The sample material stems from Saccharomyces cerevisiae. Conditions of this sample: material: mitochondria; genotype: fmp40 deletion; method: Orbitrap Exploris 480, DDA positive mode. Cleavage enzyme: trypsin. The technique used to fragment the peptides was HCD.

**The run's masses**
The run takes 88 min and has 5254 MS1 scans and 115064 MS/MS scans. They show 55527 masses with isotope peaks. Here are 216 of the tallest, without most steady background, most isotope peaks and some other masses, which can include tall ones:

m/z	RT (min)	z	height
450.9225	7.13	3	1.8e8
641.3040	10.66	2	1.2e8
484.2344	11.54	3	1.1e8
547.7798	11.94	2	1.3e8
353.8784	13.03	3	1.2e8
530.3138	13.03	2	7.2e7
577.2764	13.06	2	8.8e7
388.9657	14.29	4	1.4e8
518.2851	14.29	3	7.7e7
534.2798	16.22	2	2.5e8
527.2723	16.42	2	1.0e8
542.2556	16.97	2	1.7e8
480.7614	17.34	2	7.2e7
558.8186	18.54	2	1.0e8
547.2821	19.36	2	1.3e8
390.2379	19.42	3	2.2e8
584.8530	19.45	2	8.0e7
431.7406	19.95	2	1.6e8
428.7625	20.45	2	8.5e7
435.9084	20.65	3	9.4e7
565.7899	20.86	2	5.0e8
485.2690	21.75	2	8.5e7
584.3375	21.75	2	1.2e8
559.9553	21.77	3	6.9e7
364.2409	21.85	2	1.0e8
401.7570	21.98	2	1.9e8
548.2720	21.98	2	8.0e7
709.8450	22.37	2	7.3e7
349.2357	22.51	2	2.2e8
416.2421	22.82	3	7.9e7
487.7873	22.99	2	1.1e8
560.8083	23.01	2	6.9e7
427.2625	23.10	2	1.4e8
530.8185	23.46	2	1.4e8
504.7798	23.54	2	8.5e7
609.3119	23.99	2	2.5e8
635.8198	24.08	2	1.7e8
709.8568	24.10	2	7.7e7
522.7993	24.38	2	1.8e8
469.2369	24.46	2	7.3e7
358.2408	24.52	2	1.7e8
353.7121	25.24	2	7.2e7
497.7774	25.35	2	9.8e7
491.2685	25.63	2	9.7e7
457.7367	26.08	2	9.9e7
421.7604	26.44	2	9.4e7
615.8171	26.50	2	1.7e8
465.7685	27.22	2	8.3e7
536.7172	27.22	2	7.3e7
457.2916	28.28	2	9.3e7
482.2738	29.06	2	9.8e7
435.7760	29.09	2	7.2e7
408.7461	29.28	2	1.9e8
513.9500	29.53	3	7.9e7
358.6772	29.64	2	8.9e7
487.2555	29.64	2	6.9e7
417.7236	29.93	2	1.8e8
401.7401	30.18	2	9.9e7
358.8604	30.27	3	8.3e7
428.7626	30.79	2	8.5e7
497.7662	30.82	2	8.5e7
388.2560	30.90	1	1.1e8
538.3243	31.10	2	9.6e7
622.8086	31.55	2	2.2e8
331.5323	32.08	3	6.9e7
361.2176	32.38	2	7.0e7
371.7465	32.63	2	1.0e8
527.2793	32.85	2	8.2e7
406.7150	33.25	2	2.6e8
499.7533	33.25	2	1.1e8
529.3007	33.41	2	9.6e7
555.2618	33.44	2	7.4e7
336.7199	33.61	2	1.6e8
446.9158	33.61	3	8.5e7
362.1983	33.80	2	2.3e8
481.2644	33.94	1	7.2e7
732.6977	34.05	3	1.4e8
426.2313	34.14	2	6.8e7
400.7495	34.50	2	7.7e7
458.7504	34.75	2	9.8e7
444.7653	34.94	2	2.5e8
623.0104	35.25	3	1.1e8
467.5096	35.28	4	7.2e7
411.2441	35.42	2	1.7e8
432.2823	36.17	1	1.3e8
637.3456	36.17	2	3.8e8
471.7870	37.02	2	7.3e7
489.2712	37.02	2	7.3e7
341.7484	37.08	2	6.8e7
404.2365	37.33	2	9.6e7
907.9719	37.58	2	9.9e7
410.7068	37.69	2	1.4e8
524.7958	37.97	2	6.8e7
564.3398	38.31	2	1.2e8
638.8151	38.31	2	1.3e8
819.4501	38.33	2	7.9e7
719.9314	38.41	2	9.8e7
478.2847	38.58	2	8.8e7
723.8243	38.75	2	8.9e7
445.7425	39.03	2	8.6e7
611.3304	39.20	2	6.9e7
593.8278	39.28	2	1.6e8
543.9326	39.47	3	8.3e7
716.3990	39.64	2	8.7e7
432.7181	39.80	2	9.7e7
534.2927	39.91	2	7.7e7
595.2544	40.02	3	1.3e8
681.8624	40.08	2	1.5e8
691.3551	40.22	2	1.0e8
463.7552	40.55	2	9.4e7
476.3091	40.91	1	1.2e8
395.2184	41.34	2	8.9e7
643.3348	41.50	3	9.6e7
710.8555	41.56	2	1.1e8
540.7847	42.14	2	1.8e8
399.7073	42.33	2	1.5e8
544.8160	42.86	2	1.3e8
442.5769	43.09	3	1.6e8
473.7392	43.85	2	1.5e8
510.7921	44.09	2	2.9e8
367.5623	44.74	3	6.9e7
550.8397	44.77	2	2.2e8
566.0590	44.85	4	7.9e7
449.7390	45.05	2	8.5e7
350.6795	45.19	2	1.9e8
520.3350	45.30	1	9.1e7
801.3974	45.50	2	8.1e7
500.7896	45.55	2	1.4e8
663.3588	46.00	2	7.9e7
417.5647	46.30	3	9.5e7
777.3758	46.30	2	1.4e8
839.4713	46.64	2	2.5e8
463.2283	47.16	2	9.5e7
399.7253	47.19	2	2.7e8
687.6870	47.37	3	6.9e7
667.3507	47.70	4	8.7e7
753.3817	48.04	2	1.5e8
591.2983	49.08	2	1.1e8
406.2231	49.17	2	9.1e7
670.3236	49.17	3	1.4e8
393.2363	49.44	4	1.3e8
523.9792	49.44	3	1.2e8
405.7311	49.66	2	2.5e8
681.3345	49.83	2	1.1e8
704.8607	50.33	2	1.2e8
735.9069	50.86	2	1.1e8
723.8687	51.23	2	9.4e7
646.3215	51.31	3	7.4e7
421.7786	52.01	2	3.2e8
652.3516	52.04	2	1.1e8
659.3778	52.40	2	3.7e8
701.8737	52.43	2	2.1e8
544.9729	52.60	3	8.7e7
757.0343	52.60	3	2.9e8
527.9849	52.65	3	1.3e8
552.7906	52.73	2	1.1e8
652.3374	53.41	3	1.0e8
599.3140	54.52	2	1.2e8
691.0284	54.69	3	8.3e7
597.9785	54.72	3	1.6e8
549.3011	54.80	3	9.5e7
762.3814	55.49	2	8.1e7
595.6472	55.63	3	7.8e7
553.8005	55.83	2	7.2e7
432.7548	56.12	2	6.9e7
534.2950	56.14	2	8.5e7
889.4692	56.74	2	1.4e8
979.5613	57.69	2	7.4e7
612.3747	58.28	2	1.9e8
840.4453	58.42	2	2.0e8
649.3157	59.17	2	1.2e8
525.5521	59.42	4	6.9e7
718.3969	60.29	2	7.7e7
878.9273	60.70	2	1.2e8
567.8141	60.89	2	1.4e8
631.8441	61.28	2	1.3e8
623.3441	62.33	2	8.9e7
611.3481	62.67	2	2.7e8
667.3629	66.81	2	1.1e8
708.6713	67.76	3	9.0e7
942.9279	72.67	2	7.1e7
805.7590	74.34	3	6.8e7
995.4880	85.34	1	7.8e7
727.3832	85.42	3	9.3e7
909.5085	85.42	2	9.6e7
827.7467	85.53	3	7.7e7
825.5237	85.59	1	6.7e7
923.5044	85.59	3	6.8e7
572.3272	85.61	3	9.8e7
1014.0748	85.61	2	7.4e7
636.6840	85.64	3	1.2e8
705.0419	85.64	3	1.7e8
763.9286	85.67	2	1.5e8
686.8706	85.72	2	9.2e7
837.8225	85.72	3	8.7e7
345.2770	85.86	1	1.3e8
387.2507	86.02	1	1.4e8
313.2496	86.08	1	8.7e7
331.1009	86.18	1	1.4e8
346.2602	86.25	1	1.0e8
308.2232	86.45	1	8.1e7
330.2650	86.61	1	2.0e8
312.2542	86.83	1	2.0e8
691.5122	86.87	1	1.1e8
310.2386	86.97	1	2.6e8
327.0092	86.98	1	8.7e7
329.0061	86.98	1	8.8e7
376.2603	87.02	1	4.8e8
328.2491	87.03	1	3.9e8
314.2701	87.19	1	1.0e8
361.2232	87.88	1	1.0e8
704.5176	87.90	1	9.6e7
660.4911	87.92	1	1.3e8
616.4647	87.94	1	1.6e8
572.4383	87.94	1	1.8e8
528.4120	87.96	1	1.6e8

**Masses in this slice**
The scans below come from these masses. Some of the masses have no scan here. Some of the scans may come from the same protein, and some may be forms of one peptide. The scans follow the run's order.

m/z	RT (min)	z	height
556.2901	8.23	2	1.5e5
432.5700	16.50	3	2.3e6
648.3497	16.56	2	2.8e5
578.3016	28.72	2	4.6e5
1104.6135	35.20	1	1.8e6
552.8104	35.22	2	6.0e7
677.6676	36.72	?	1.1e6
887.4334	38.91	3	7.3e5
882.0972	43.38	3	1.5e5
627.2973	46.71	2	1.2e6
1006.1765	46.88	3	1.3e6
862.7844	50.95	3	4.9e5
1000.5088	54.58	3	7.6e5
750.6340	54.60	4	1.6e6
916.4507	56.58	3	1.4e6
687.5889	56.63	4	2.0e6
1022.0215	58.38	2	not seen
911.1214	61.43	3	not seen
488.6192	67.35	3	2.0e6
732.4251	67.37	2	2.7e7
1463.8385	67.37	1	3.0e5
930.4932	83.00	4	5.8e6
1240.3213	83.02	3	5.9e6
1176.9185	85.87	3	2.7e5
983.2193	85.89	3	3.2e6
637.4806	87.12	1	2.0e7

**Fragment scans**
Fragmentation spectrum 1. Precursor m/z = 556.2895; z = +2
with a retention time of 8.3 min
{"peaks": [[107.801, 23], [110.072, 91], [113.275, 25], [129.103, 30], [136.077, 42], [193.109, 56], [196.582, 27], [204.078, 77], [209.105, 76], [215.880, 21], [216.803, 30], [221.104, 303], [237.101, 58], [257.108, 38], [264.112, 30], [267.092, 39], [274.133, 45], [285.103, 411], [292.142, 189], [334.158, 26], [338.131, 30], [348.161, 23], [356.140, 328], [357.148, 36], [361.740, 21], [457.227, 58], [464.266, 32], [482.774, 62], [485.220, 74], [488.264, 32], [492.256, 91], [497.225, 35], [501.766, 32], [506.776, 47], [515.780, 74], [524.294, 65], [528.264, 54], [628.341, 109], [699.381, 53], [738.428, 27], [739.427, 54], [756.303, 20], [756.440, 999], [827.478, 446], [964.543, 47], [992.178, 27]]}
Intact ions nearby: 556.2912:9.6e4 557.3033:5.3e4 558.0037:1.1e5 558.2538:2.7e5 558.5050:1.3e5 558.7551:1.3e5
Match: M(+15.99)HAPSARPTK
Posterior probability: 0.65
Lower-ranked matches: other (0.35)
Explained peaks: 756.440 is y7, 827.478 is y8, 964.543 is y9, 482.774 is y9++, 285.103 is b2, 356.140 is b3, 129.103 is y1-H2O, 738.428 is y7-H2O, 221.104 is b2-CH4SO, 267.092 is b2-H2O, 292.142 is b3-CH4SO, 338.131 is b3-H2O, 257.108 is a2, 524.294 is precursor-CH4SO++, 209.105 is int(HA), 110.072 is Imm-H

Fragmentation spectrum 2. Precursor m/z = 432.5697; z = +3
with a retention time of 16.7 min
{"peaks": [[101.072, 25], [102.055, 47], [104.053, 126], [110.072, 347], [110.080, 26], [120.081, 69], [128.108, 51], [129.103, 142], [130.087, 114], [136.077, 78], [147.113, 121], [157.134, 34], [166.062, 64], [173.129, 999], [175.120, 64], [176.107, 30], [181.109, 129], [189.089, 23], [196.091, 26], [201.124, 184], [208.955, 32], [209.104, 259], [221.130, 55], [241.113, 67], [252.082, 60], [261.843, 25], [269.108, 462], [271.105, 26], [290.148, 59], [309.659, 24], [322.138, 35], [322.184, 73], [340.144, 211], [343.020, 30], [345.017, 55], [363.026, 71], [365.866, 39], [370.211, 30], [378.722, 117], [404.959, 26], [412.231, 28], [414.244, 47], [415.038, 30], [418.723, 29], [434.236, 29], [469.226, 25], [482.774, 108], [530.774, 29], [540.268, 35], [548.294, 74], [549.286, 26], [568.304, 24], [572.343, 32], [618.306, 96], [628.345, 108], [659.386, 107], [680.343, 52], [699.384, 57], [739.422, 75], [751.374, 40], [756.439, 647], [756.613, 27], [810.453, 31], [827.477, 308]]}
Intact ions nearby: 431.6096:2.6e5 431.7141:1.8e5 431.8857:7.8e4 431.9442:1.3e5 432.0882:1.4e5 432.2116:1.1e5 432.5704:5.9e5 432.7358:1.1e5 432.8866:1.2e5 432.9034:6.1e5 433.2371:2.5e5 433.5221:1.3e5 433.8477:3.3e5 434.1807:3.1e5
Match: SIMHAPSARPTK
Posterior probability: 0.99
Explained peaks: 147.113 is y1, 572.343 is y5, 659.386 is y6, 756.439 is y7, 378.722 is y7++, 827.477 is y8, 414.244 is y8++, 482.774 is y9++, 322.184 is y9+++, 548.294 is y10++, 365.866 is y10+++, 201.124 is b2, 469.226 is b4, 540.268 is b5, 129.103 is y1-H2O, 130.087 is y1-NH3, 739.422 is y7-NH3, 370.211 is y7-NH3++, 810.453 is y8-NH3, 173.129 is a2, 181.109 is int(HA-CO), 209.104 is int(HA), 241.113 is int(MH-CO), 269.108 is int(MH), 340.144 is int(MHA), 412.231 is int(PSAR), 104.053 is Imm-M, 110.072 is Imm-H

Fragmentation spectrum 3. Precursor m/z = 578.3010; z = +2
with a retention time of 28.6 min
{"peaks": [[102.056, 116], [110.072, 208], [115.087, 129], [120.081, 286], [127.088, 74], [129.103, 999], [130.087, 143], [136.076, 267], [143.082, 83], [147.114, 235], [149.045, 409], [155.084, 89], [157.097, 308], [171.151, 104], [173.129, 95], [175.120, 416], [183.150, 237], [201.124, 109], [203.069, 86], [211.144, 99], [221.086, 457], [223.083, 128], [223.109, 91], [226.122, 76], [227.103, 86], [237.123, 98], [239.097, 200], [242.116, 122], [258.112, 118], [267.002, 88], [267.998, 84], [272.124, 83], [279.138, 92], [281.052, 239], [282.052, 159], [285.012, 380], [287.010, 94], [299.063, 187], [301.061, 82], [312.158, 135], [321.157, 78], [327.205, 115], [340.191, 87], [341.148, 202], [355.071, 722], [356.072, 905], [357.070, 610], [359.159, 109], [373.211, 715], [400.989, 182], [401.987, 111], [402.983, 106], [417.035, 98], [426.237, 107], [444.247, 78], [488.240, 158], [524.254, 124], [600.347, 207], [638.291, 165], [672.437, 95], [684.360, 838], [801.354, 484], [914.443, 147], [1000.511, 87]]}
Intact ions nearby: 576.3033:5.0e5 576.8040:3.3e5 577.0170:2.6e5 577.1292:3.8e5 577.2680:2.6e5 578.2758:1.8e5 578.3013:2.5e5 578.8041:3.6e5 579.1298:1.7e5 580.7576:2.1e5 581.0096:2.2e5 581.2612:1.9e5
Match: GVDSIPVDPEK
Posterior probability: 0.99
Explained peaks: 147.114 is y1, 373.211 is y3, 488.240 is y4, 684.360 is y6, 157.097 is b2, 272.124 is b3, 359.159 is b4, 130.087 is y1-NH3, 341.148 is b4-H2O, 129.103 is a2, 312.158 is int(PVD), 102.056 is Imm-E

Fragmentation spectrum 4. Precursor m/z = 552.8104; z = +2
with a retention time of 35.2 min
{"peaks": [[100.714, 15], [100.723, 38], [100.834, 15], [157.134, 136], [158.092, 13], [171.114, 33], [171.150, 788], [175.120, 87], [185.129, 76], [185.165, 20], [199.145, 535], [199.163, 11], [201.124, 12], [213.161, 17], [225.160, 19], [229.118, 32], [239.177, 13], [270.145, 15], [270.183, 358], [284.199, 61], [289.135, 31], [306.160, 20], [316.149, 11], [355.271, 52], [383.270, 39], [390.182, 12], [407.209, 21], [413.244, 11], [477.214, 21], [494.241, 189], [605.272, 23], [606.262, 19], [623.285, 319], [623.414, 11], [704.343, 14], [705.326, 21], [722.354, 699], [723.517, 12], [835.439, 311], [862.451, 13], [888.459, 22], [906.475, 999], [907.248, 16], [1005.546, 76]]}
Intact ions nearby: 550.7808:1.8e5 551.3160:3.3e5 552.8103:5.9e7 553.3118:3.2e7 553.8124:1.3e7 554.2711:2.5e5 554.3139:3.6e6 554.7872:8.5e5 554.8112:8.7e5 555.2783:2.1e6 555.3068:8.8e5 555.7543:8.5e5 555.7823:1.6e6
Match: VVAIVESTMR
Posterior probability: 0.99
Explained peaks: 175.120 is y1, 306.160 is y2, 407.209 is y3, 494.241 is y4, 623.285 is y5, 722.354 is y6, 835.439 is y7, 906.475 is y8, 1005.546 is y9, 199.145 is b2, 270.183 is b3, 383.270 is b4, 158.092 is y1-NH3, 289.135 is y2-NH3, 390.182 is y3-NH3, 477.214 is y4-NH3, 605.272 is y5-H2O, 606.262 is y5-NH3, 704.343 is y6-H2O, 705.326 is y6-NH3, 888.459 is y8-H2O, 171.150 is a2, 355.271 is a4, 157.134 is int(AI-CO), 171.114 is int(VA), 185.129 is int(AI), 185.165 is int(IV-CO), 201.124 is int(VE-CO), 213.161 is int(IV), 229.118 is int(VE), 284.199 is int(VAI), 316.149 is int(VES), 413.244 is int(AIVE)

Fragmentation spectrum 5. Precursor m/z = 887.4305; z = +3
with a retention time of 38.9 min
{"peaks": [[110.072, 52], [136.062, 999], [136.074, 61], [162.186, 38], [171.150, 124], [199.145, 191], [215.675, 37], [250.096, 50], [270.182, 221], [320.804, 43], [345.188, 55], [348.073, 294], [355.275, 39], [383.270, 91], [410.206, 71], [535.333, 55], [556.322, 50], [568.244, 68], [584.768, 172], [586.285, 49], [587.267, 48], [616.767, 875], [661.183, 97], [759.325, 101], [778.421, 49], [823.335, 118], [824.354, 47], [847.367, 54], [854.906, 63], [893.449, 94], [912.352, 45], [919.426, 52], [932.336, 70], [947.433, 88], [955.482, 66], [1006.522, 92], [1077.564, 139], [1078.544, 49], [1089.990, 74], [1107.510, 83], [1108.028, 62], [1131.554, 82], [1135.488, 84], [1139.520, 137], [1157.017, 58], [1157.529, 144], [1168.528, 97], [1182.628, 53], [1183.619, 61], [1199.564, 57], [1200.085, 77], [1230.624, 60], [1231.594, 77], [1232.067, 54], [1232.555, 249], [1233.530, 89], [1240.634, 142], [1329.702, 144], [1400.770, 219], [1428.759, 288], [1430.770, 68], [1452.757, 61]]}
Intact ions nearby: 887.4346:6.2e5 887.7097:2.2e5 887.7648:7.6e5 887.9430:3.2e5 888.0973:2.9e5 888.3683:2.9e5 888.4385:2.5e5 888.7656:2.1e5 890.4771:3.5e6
Relative to scan 4, the neutral mass is about 1555.66 Da heavier. Recurring here: scan 4's b2, b3 and b4.
Match: VVAIVESTMRDQVPPNTPSDDM(+15.99)SR
Posterior probability: 0.90
Explained peaks: 823.335 is y7, 1135.488 is y10, 568.244 is y10++, 1232.555 is y11, 616.767 is y11++, 1089.990 is y19++, 1139.520 is y20++, 1231.594 is y22++, 199.145 is b2, 270.182 is b3, 383.270 is b4, 1329.702 is b12, 1428.759 is b13, 1200.085 is b22++, 584.768 is y11-CH4SO++, 1183.619 is b11-H2O, 171.150 is a2, 355.275 is a4, 1400.770 is a13, 410.206 is int(PPNT)

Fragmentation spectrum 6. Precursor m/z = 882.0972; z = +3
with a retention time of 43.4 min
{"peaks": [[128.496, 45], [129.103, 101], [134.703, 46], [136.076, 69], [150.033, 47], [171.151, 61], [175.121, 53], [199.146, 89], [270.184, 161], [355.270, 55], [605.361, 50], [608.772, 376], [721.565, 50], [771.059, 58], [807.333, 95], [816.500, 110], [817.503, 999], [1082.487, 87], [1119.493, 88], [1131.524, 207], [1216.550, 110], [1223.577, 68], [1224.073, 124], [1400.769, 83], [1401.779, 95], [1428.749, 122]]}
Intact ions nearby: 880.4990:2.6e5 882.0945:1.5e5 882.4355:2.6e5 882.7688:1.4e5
Compared with scan 5, the neutral mass is about 16.00 Da lighter. The peaks in common include that scan's b2, b3 and b13. Moved by the same mass, divided by the ion's charge: scan 5's y7 to 807.333, y10 to 1119.493, y11 to 1216.550, y11++ to 608.772, y20++ to 1131.524.
Match: VVAIVESTMRDQVPPNTPSDDMSR
Posterior probability: 0.90
Explained peaks: 175.121 is y1, 807.333 is y7, 1119.493 is y10, 1216.550 is y11, 608.772 is y11++, 1131.524 is y20++, 1223.577 is y22++, 199.146 is b2, 270.184 is b3, 1428.749 is b13, 171.151 is a2, 1400.769 is a13, 1224.073 is y22++ isotope, 1401.779 is a13 isotope

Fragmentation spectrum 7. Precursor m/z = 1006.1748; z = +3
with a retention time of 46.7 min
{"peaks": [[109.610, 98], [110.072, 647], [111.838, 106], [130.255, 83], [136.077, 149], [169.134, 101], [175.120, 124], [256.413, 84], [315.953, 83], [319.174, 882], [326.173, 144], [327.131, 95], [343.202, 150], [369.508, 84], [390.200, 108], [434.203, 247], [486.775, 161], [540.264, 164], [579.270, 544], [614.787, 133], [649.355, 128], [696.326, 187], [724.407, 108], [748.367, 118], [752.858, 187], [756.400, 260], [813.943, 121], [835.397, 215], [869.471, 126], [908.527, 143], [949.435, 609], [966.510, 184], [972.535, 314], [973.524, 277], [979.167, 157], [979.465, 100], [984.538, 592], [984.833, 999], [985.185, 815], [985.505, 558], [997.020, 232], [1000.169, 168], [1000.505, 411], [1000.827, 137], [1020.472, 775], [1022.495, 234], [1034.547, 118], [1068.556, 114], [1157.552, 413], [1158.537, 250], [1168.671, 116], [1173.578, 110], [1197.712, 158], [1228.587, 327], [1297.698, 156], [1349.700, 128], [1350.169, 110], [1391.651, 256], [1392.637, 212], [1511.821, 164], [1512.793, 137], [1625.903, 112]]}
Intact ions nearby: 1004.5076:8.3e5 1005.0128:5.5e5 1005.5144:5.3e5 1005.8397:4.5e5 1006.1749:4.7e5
Match: RLGVIAM(+15.99)NTPVEVDIYAHANSTNVN(+0.98)GSR picked at isotope +1
Posterior probability: 0.65
Lower-ranked matches: other (0.35)
Explained peaks: 175.120 is y1, 319.174 is y3, 434.203 is y4, 748.367 is y7, 835.397 is y8, 949.435 is y9, 1020.472 is y10, 1157.552 is y11, 579.270 is y11++, 1228.587 is y12, 614.787 is y12++, 1391.651 is y13, 696.326 is y13++, 752.858 is y14++, 1022.495 is y19++, 972.535 is b9, 486.775 is b9++, 1168.671 is b11, 1297.698 is b12, 649.355 is b12++, 1511.821 is b14, 756.400 is b14++, 1000.169 is precursor-NH3+++, 326.173 is int(PVE), 110.072 is Imm-H, 136.077 is Imm-Y, 1000.505 is precursor-NH3+++ isotope

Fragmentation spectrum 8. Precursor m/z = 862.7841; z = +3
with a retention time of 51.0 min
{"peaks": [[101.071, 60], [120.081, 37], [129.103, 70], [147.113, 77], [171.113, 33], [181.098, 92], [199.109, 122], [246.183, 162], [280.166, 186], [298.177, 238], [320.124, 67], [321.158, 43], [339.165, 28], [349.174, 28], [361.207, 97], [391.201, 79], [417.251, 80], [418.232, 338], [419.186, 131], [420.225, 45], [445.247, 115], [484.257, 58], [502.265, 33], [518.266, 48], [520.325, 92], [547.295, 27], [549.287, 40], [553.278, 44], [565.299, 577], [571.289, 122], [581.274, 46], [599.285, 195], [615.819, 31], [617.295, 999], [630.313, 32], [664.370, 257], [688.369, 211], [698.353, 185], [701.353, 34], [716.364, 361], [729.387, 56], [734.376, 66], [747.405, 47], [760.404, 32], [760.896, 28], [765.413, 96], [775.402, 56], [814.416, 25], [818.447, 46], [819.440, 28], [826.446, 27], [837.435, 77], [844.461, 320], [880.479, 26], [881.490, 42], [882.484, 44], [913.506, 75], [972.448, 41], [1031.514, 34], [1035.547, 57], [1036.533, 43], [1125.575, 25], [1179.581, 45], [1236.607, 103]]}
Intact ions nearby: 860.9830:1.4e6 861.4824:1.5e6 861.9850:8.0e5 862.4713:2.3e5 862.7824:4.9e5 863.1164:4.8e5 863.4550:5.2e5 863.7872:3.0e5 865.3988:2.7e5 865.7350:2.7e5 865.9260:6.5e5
Match: AIKEDGSIVPGPSVGGSPEFITVSDK
Posterior probability: 0.80
Lower-ranked matches: other (0.20)
Explained peaks: 147.113 is y1, 349.174 is y3, 549.287 is y5, 1035.547 is y9, 518.266 is y9++, 1179.581 is y11, 1236.607 is y12, 837.435 is y17++, 701.353 is b7, 814.416 is b8, 913.506 is b9, 129.103 is y1-H2O, 553.278 is y10-NH3++, 120.081 is Imm-F

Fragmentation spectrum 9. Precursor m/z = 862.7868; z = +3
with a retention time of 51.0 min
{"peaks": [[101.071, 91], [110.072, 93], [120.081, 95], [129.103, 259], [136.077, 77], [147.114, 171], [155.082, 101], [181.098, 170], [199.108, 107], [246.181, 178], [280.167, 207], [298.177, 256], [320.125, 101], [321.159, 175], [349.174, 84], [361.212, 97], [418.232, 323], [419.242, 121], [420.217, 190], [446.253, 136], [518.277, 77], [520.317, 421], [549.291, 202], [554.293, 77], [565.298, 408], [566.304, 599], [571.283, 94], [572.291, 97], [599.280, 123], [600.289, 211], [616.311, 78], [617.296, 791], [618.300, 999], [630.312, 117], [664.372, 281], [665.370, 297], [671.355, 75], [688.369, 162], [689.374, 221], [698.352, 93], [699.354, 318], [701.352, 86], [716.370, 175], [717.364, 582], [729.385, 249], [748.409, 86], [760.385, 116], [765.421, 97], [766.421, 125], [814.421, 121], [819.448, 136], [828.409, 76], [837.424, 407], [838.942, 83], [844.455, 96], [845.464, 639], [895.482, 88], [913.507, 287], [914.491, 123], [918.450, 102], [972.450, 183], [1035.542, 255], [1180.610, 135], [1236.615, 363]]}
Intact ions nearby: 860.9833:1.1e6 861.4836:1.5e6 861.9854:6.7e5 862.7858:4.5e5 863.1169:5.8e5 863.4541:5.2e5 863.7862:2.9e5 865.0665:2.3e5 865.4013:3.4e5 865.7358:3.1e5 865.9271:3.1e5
Match: AIKEDGSIVPGPSVGGSPEFITVSDK
Posterior probability: 0.90
Explained peaks: 147.114 is y1, 349.174 is y3, 549.291 is y5, 1035.542 is y9, 518.277 is y9++, 1236.615 is y12, 760.385 is y15++, 837.424 is y17++, 701.352 is b7, 814.421 is b8, 913.507 is b9, 129.103 is y1-H2O, 828.409 is y17-H2O++, 895.482 is b9-H2O, 120.081 is Imm-F

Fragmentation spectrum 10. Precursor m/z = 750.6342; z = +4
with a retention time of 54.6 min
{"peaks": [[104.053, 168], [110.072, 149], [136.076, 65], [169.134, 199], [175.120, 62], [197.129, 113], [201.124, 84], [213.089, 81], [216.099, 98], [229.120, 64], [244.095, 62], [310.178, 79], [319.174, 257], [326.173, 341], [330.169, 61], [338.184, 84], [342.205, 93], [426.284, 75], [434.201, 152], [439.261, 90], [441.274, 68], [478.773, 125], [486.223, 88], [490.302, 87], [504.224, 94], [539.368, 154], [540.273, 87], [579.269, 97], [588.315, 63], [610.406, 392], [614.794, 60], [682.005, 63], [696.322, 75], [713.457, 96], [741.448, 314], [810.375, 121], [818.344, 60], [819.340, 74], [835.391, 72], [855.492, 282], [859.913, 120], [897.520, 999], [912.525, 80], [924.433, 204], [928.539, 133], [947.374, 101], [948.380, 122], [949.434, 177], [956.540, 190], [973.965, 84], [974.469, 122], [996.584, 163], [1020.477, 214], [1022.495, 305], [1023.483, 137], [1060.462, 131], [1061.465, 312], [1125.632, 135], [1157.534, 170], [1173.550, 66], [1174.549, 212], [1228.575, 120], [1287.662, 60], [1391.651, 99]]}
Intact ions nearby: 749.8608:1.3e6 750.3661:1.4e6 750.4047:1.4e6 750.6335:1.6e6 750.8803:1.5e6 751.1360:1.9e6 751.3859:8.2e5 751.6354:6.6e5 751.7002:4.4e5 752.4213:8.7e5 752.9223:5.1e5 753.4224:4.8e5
Match: RLGVIAMNTPVEVDIYAHANSTNVN(+0.98)GSR
Posterior probability: 0.98
Explained peaks: 175.120 is y1, 319.174 is y3, 434.201 is y4, 835.391 is y8, 949.434 is y9, 1020.477 is y10, 1157.534 is y11, 579.269 is y11++, 1228.575 is y12, 614.794 is y12++, 696.322 is y13++, 810.375 is y15++, 859.913 is y16++, 924.433 is y17++, 973.965 is y18++, 1022.495 is y19++, 682.005 is y19+++, 426.284 is b4, 539.368 is b5, 610.406 is b6, 741.448 is b7, 855.492 is b8, 956.540 is b9, 478.773 is b9++, 713.457 is a7, 928.539 is a9, 169.134 is int(PV-CO), 197.129 is int(PV), 201.124 is int(VE-CO), 216.099 is int(NT), 229.120 is int(VE), 326.173 is int(PVE), 540.273 is int(PVEVD), 104.053 is Imm-M, 110.072 is Imm-H, 136.076 is Imm-Y, 974.469 is y18++ isotope

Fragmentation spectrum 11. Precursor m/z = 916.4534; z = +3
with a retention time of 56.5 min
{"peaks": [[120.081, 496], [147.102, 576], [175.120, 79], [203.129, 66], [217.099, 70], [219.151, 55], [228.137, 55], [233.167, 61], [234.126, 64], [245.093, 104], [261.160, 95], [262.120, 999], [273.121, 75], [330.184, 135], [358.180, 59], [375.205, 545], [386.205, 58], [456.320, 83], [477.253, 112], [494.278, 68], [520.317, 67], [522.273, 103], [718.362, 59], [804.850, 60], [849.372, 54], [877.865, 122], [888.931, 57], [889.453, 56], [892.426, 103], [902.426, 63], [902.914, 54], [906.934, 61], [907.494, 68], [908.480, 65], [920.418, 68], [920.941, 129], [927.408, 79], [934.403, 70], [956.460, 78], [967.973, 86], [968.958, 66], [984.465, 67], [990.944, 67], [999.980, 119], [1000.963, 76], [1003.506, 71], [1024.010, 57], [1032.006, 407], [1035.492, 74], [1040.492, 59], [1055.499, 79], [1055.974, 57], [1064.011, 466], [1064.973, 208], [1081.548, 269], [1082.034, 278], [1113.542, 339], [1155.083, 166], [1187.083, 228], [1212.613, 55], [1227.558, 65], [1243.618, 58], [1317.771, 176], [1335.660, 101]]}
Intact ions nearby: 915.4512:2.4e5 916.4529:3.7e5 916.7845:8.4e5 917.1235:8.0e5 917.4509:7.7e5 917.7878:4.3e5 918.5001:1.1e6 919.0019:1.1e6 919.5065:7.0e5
Match: FNLFVGASAGPEENRWAEHDM(+15.99)IIK
Posterior probability: 0.90
Explained peaks: 520.317 is y4, 892.426 is y14++, 920.941 is y15++, 956.460 is y16++, 999.980 is y17++, 1035.492 is y18++, 1064.011 is y19++, 1113.542 is y20++, 1187.083 is y21++, 1243.618 is y22++, 262.120 is b2, 375.205 is b3, 522.273 is b4, 456.320 is y4-CH4SO, 967.973 is y17-CH4SO++, 1032.006 is y19-CH4SO++, 1055.499 is y19-NH3++, 1081.548 is y20-CH4SO++, 1155.083 is y21-CH4SO++, 245.093 is b2-NH3, 358.180 is b3-NH3, 889.453 is b9-H2O, 234.126 is a2, 494.278 is a4, 228.137 is int(NL), 233.167 is int(LF-CO), 261.160 is int(LF), 120.081 is Imm-F

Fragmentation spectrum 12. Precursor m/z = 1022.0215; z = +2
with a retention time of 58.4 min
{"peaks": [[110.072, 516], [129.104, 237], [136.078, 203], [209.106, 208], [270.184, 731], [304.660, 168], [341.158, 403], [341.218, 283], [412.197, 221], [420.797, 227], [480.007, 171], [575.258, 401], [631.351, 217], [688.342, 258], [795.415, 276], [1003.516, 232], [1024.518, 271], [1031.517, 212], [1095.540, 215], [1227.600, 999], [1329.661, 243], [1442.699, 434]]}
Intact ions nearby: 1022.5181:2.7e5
Match: LGVIAM(+15.99)NTPVEVDIYAHAN
Posterior probability: 0.90
Explained peaks: 341.158 is y3, 412.197 is y4, 575.258 is y5, 688.342 is y6, 1227.600 is y11, 1442.699 is y13, 270.184 is b3, 209.106 is int(AH), 341.218 is int(GVIA), 110.072 is Imm-H, 136.078 is Imm-Y

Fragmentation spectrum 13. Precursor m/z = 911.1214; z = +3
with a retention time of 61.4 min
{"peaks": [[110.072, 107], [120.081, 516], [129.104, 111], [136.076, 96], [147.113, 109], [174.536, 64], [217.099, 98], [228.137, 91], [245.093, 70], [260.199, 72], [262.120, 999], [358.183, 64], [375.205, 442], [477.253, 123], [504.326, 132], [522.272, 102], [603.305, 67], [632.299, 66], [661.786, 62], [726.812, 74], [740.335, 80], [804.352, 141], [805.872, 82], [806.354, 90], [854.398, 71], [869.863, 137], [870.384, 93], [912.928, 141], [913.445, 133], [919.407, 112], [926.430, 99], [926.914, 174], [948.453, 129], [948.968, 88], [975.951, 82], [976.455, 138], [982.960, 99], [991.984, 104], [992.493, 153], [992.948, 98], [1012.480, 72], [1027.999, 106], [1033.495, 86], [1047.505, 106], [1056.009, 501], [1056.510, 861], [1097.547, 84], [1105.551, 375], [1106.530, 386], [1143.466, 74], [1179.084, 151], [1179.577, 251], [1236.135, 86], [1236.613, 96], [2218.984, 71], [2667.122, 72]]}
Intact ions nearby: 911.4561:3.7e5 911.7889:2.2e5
Relative to scan 11, this peptide measures about 16.00 Da lighter. Recurring here: that scan's b2, b3 and b4. Shifted by that mass, divided by the ion's charge: that scan's y4 to 504.326, y15++ to 912.928, y16++ to 948.453, y17++ to 991.984, y19++ to 1056.009.
Match: FNLFVGASAGPEENRWAEHDMIIK
Posterior probability: 0.90
Explained peaks: 147.113 is y1, 260.199 is y2, 504.326 is y4, 912.928 is y15++, 948.453 is y16++, 991.984 is y17++, 1056.009 is y19++, 1105.551 is y20++, 1179.084 is y21++, 262.120 is b2, 375.205 is b3, 522.272 is b4, 129.104 is y1-H2O, 982.960 is y17-H2O++, 1047.505 is y19-NH3++, 245.093 is b2-NH3, 358.183 is b3-NH3, 228.137 is int(NL), 110.072 is Imm-H, 120.081 is Imm-F, 992.493 is y17++ isotope, 1056.510 is y19++ isotope, 1179.577 is y21++ isotope

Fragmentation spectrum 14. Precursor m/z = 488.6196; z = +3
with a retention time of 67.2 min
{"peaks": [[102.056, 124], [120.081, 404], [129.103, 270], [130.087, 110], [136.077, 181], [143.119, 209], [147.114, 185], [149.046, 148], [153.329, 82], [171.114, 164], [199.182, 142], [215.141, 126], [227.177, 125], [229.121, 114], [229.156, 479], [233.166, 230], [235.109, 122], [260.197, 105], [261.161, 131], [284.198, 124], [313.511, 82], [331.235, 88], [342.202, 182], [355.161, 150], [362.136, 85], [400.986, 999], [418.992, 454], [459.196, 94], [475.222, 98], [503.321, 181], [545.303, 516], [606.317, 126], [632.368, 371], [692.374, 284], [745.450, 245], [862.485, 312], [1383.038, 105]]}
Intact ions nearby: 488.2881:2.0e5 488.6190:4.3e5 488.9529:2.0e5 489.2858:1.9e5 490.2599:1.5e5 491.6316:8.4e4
Match: ILDYTIIEATAIK
Posterior probability: 0.99
Explained peaks: 147.114 is y1, 260.197 is y2, 331.235 is y3, 503.321 is y5, 632.368 is y6, 745.450 is y7, 227.177 is b2, 342.202 is b3, 606.317 is b5, 129.103 is y1-H2O, 130.087 is y1-NH3, 199.182 is a2, 102.056 is Imm-E, 136.077 is Imm-Y

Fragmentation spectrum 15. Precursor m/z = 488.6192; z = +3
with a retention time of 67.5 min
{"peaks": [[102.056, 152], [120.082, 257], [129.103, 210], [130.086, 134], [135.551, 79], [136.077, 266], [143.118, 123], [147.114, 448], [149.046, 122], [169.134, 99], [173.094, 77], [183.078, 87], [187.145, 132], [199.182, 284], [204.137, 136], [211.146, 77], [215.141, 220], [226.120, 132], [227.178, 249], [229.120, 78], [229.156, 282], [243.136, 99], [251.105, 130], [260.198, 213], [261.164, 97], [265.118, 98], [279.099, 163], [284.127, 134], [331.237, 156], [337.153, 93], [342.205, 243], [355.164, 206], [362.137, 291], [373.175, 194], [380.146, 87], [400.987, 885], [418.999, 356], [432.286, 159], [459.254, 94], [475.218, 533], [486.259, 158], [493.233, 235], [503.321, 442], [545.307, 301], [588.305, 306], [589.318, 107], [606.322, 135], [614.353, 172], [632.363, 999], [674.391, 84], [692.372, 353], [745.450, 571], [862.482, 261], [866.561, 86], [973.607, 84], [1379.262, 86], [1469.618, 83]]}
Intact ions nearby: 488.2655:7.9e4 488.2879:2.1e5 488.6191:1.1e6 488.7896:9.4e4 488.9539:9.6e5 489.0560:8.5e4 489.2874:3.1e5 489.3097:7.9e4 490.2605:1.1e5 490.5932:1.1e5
Same precursor as scan 14 and at about the same time. Shared peaks include scan 14's b3, b5, y1, y2, y3, y5, y6 and y7.
Match: ILDYTIIEATAIK
Posterior probability: 0.99
Explained peaks: 147.114 is y1, 260.198 is y2, 331.237 is y3, 432.286 is y4, 503.321 is y5, 632.363 is y6, 745.450 is y7, 227.178 is b2, 342.205 is b3, 606.322 is b5, 129.103 is y1-H2O, 130.086 is y1-NH3, 614.353 is y6-H2O, 588.305 is b5-H2O, 199.182 is a2, 362.137 is int(DYT-H2O), 373.175 is int(EATA), 380.146 is int(DYT), 493.233 is int(LDYT), 102.056 is Imm-E, 136.077 is Imm-Y

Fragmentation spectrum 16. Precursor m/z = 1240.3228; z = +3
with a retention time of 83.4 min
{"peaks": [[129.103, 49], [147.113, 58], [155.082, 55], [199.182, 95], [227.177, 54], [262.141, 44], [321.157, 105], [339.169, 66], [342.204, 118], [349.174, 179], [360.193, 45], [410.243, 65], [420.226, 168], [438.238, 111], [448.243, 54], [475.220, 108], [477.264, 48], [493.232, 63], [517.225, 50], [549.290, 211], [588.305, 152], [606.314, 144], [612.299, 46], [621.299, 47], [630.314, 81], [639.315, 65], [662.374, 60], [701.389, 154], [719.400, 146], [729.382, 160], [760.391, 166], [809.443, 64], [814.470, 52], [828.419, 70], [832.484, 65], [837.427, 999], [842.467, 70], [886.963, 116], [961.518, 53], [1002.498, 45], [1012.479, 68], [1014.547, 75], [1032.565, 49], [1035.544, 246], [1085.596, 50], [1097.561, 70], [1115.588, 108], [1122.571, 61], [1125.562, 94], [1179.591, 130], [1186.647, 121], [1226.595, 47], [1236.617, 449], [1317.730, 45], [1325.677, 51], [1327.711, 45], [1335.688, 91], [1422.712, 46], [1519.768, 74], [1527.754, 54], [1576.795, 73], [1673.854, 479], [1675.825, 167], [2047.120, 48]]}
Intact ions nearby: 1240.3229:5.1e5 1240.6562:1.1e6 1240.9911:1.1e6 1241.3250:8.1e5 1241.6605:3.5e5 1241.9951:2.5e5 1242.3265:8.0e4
Against scan 9, this peptide measures about 1132.61 Da heavier. The peaks in common include scan 9's y1, y3, y5, y9, y12, y15++ and y17++.
Match: ILDYTIIEATAIKEDGSIVPGPSVGGSPEFITVSDK
Posterior probability: 0.99
Explained peaks: 147.113 is y1, 262.141 is y2, 349.174 is y3, 448.243 is y4, 549.290 is y5, 662.374 is y6, 809.443 is y7, 1035.544 is y9, 1122.571 is y10, 1179.591 is y11, 1236.617 is y12, 1335.688 is y13, 1422.712 is y14, 1519.768 is y15, 760.391 is y15++, 1576.795 is y16, 1673.854 is y17, 837.427 is y17++, 886.963 is y18++, 227.177 is b2, 342.204 is b3, 606.314 is b5, 719.400 is b6, 832.484 is b7, 1032.565 is b9, 1317.730 is b12, 129.103 is y1-H2O, 828.419 is y17-H2O++, 588.305 is b5-H2O, 701.389 is b6-H2O, 814.470 is b7-H2O, 1014.547 is b9-H2O, 1186.647 is b11-H2O, 199.182 is a2, 155.082 is int(PG), 339.169 is int(PGPS), 438.238 is int(PGPSV), 493.232 is int(LDYT)

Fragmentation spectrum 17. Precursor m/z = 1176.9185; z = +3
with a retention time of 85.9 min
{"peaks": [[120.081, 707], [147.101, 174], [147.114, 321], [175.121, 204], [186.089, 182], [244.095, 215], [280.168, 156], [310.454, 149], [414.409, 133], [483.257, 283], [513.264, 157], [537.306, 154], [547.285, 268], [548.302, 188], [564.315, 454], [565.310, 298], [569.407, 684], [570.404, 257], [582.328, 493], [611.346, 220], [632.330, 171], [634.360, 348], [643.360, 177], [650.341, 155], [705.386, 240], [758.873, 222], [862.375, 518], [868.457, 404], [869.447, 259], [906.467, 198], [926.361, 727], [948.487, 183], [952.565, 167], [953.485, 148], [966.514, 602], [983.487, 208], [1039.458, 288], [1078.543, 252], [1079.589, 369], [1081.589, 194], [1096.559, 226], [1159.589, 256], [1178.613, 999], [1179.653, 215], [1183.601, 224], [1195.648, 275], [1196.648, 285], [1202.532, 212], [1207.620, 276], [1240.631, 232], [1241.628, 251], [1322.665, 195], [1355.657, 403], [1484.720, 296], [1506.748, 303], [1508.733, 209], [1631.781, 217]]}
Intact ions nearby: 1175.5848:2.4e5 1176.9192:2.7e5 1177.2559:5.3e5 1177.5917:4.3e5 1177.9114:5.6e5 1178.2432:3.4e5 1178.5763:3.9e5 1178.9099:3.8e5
Match: HLTVWTEVLQDSFLDLFEN(+0.98)GSLDYATATSVR
Posterior probability: 0.90
Explained peaks: 175.121 is y1, 634.360 is y6, 705.386 is y7, 868.457 is y8, 983.487 is y9, 1096.559 is y10, 1183.601 is y11, 1240.631 is y12, 1355.657 is y13, 1484.720 is y14, 1631.781 is y15, 966.514 is b8, 1079.589 is b9, 1322.665 is b11, 1078.543 is y10-H2O, 948.487 is b8-H2O, 120.081 is Imm-F, 1241.628 is y12 isotope

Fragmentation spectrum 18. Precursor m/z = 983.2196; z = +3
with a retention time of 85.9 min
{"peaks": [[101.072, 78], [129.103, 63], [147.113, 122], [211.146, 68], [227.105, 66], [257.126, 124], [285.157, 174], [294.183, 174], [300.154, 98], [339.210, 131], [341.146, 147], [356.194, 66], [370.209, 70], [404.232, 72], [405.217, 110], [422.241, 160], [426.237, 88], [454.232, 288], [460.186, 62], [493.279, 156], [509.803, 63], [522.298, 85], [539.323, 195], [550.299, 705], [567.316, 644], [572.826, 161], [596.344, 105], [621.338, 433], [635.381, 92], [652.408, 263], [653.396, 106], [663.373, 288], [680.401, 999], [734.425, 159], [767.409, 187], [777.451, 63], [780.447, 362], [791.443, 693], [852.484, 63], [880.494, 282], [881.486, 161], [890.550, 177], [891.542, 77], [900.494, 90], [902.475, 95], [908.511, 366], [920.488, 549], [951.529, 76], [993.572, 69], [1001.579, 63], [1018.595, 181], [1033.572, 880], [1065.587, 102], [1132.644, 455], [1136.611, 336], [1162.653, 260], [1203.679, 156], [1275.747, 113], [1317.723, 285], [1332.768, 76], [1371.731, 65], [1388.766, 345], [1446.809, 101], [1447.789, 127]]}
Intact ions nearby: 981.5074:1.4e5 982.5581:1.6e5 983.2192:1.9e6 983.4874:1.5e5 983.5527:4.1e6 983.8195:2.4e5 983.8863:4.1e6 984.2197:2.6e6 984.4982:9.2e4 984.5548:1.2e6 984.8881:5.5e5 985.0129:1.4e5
Match: LPENLLPLQSGIGNIANAVIEGLAGAQFK
Posterior probability: 0.99
Explained peaks: 147.113 is y1, 294.183 is y2, 422.241 is y3, 493.279 is y4, 550.299 is y5, 621.338 is y6, 734.425 is y7, 791.443 is y8, 920.488 is y9, 1033.572 is y10, 1132.644 is y11, 1203.679 is y12, 1317.723 is y13, 1388.766 is y14, 211.146 is b2, 454.232 is b4, 567.316 is b5, 680.401 is b6, 777.451 is b7, 890.550 is b8, 1018.595 is b9, 1162.653 is b11, 1275.747 is b12, 1332.768 is b13, 1446.809 is b14, 129.103 is y1-H2O, 404.232 is y3-H2O, 405.217 is y3-NH3, 902.475 is y9-H2O, 1371.731 is y14-NH3, 663.373 is b6-NH3, 1001.579 is b9-NH3, 426.237 is a4, 539.323 is a5, 652.408 is a6, 227.105 is int(PE), 257.126 is int(ANA), 285.157 is int(IGN), 300.154 is int(IEG), 341.146 is int(PEN), 356.194 is int(GNIA), 370.209 is int(IANA), 596.344 is int(PLQSGI), 101.072 is Imm-Q

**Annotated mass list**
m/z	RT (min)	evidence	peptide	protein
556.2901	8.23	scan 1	M(+15.99)HAPSARPTK (uncertain)	ACH1, if the peptide is right
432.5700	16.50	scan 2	SIMHAPSARPTK	ACH1
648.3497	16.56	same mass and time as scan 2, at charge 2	SIMHAPSARPTK	ACH1
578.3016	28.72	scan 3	GVDSIPVDPEK	ACH1
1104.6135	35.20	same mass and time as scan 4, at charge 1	VVAIVESTMR	ACH1
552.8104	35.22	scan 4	VVAIVESTMR	ACH1
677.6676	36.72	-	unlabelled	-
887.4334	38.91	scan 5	VVAIVESTMRDQVPPNTPSDDM(+15.99)SR	ACH1
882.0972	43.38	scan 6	VVAIVESTMRDQVPPNTPSDDMSR	ACH1
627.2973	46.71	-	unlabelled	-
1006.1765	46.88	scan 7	RLGVIAM(+15.99)NTPVEVDIYAHANSTNVN(+0.98)GSR picked at isotope +1 (uncertain)	ACH1, if the peptide is right
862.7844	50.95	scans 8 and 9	AIKEDGSIVPGPSVGGSPEFITVSDK	ACH1
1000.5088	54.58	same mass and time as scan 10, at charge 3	RLGVIAMNTPVEVDIYAHANSTNVN(+0.98)GSR	ACH1
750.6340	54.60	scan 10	RLGVIAMNTPVEVDIYAHANSTNVN(+0.98)GSR	ACH1
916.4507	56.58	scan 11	FNLFVGASAGPEENRWAEHDM(+15.99)IIK	ACH1
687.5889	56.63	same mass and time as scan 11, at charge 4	FNLFVGASAGPEENRWAEHDM(+15.99)IIK	ACH1
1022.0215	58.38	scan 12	LGVIAM(+15.99)NTPVEVDIYAHAN	ACH1
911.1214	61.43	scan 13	FNLFVGASAGPEENRWAEHDMIIK	ACH1
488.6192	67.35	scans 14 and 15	ILDYTIIEATAIK	ACH1
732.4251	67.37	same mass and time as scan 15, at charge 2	ILDYTIIEATAIK	ACH1
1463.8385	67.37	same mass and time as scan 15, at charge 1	ILDYTIIEATAIK	ACH1
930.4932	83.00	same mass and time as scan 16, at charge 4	ILDYTIIEATAIKEDGSIVPGPSVGGSPEFITVSDK	ACH1
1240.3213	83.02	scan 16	ILDYTIIEATAIKEDGSIVPGPSVGGSPEFITVSDK	ACH1
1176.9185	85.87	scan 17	HLTVWTEVLQDSFLDLFEN(+0.98)GSLDYATATSVR	ACH1
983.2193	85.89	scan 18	LPENLLPLQSGIGNIANAVIEGLAGAQFK	ACH1
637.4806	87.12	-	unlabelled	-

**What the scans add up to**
- Scans 2, 3, 4, 5, 6, 9, 10, 11, 12, 13, 14, 15, 16, 17 and 18: 12 peptides of Acetyl-CoA hydrolase (ACH1, P32316). These scans cover residues 69-92, 139-174, 214-248, 267-326, 362-389 and 407-418 of its 526 residues. Scans 1, 7 and 8 may belong here too.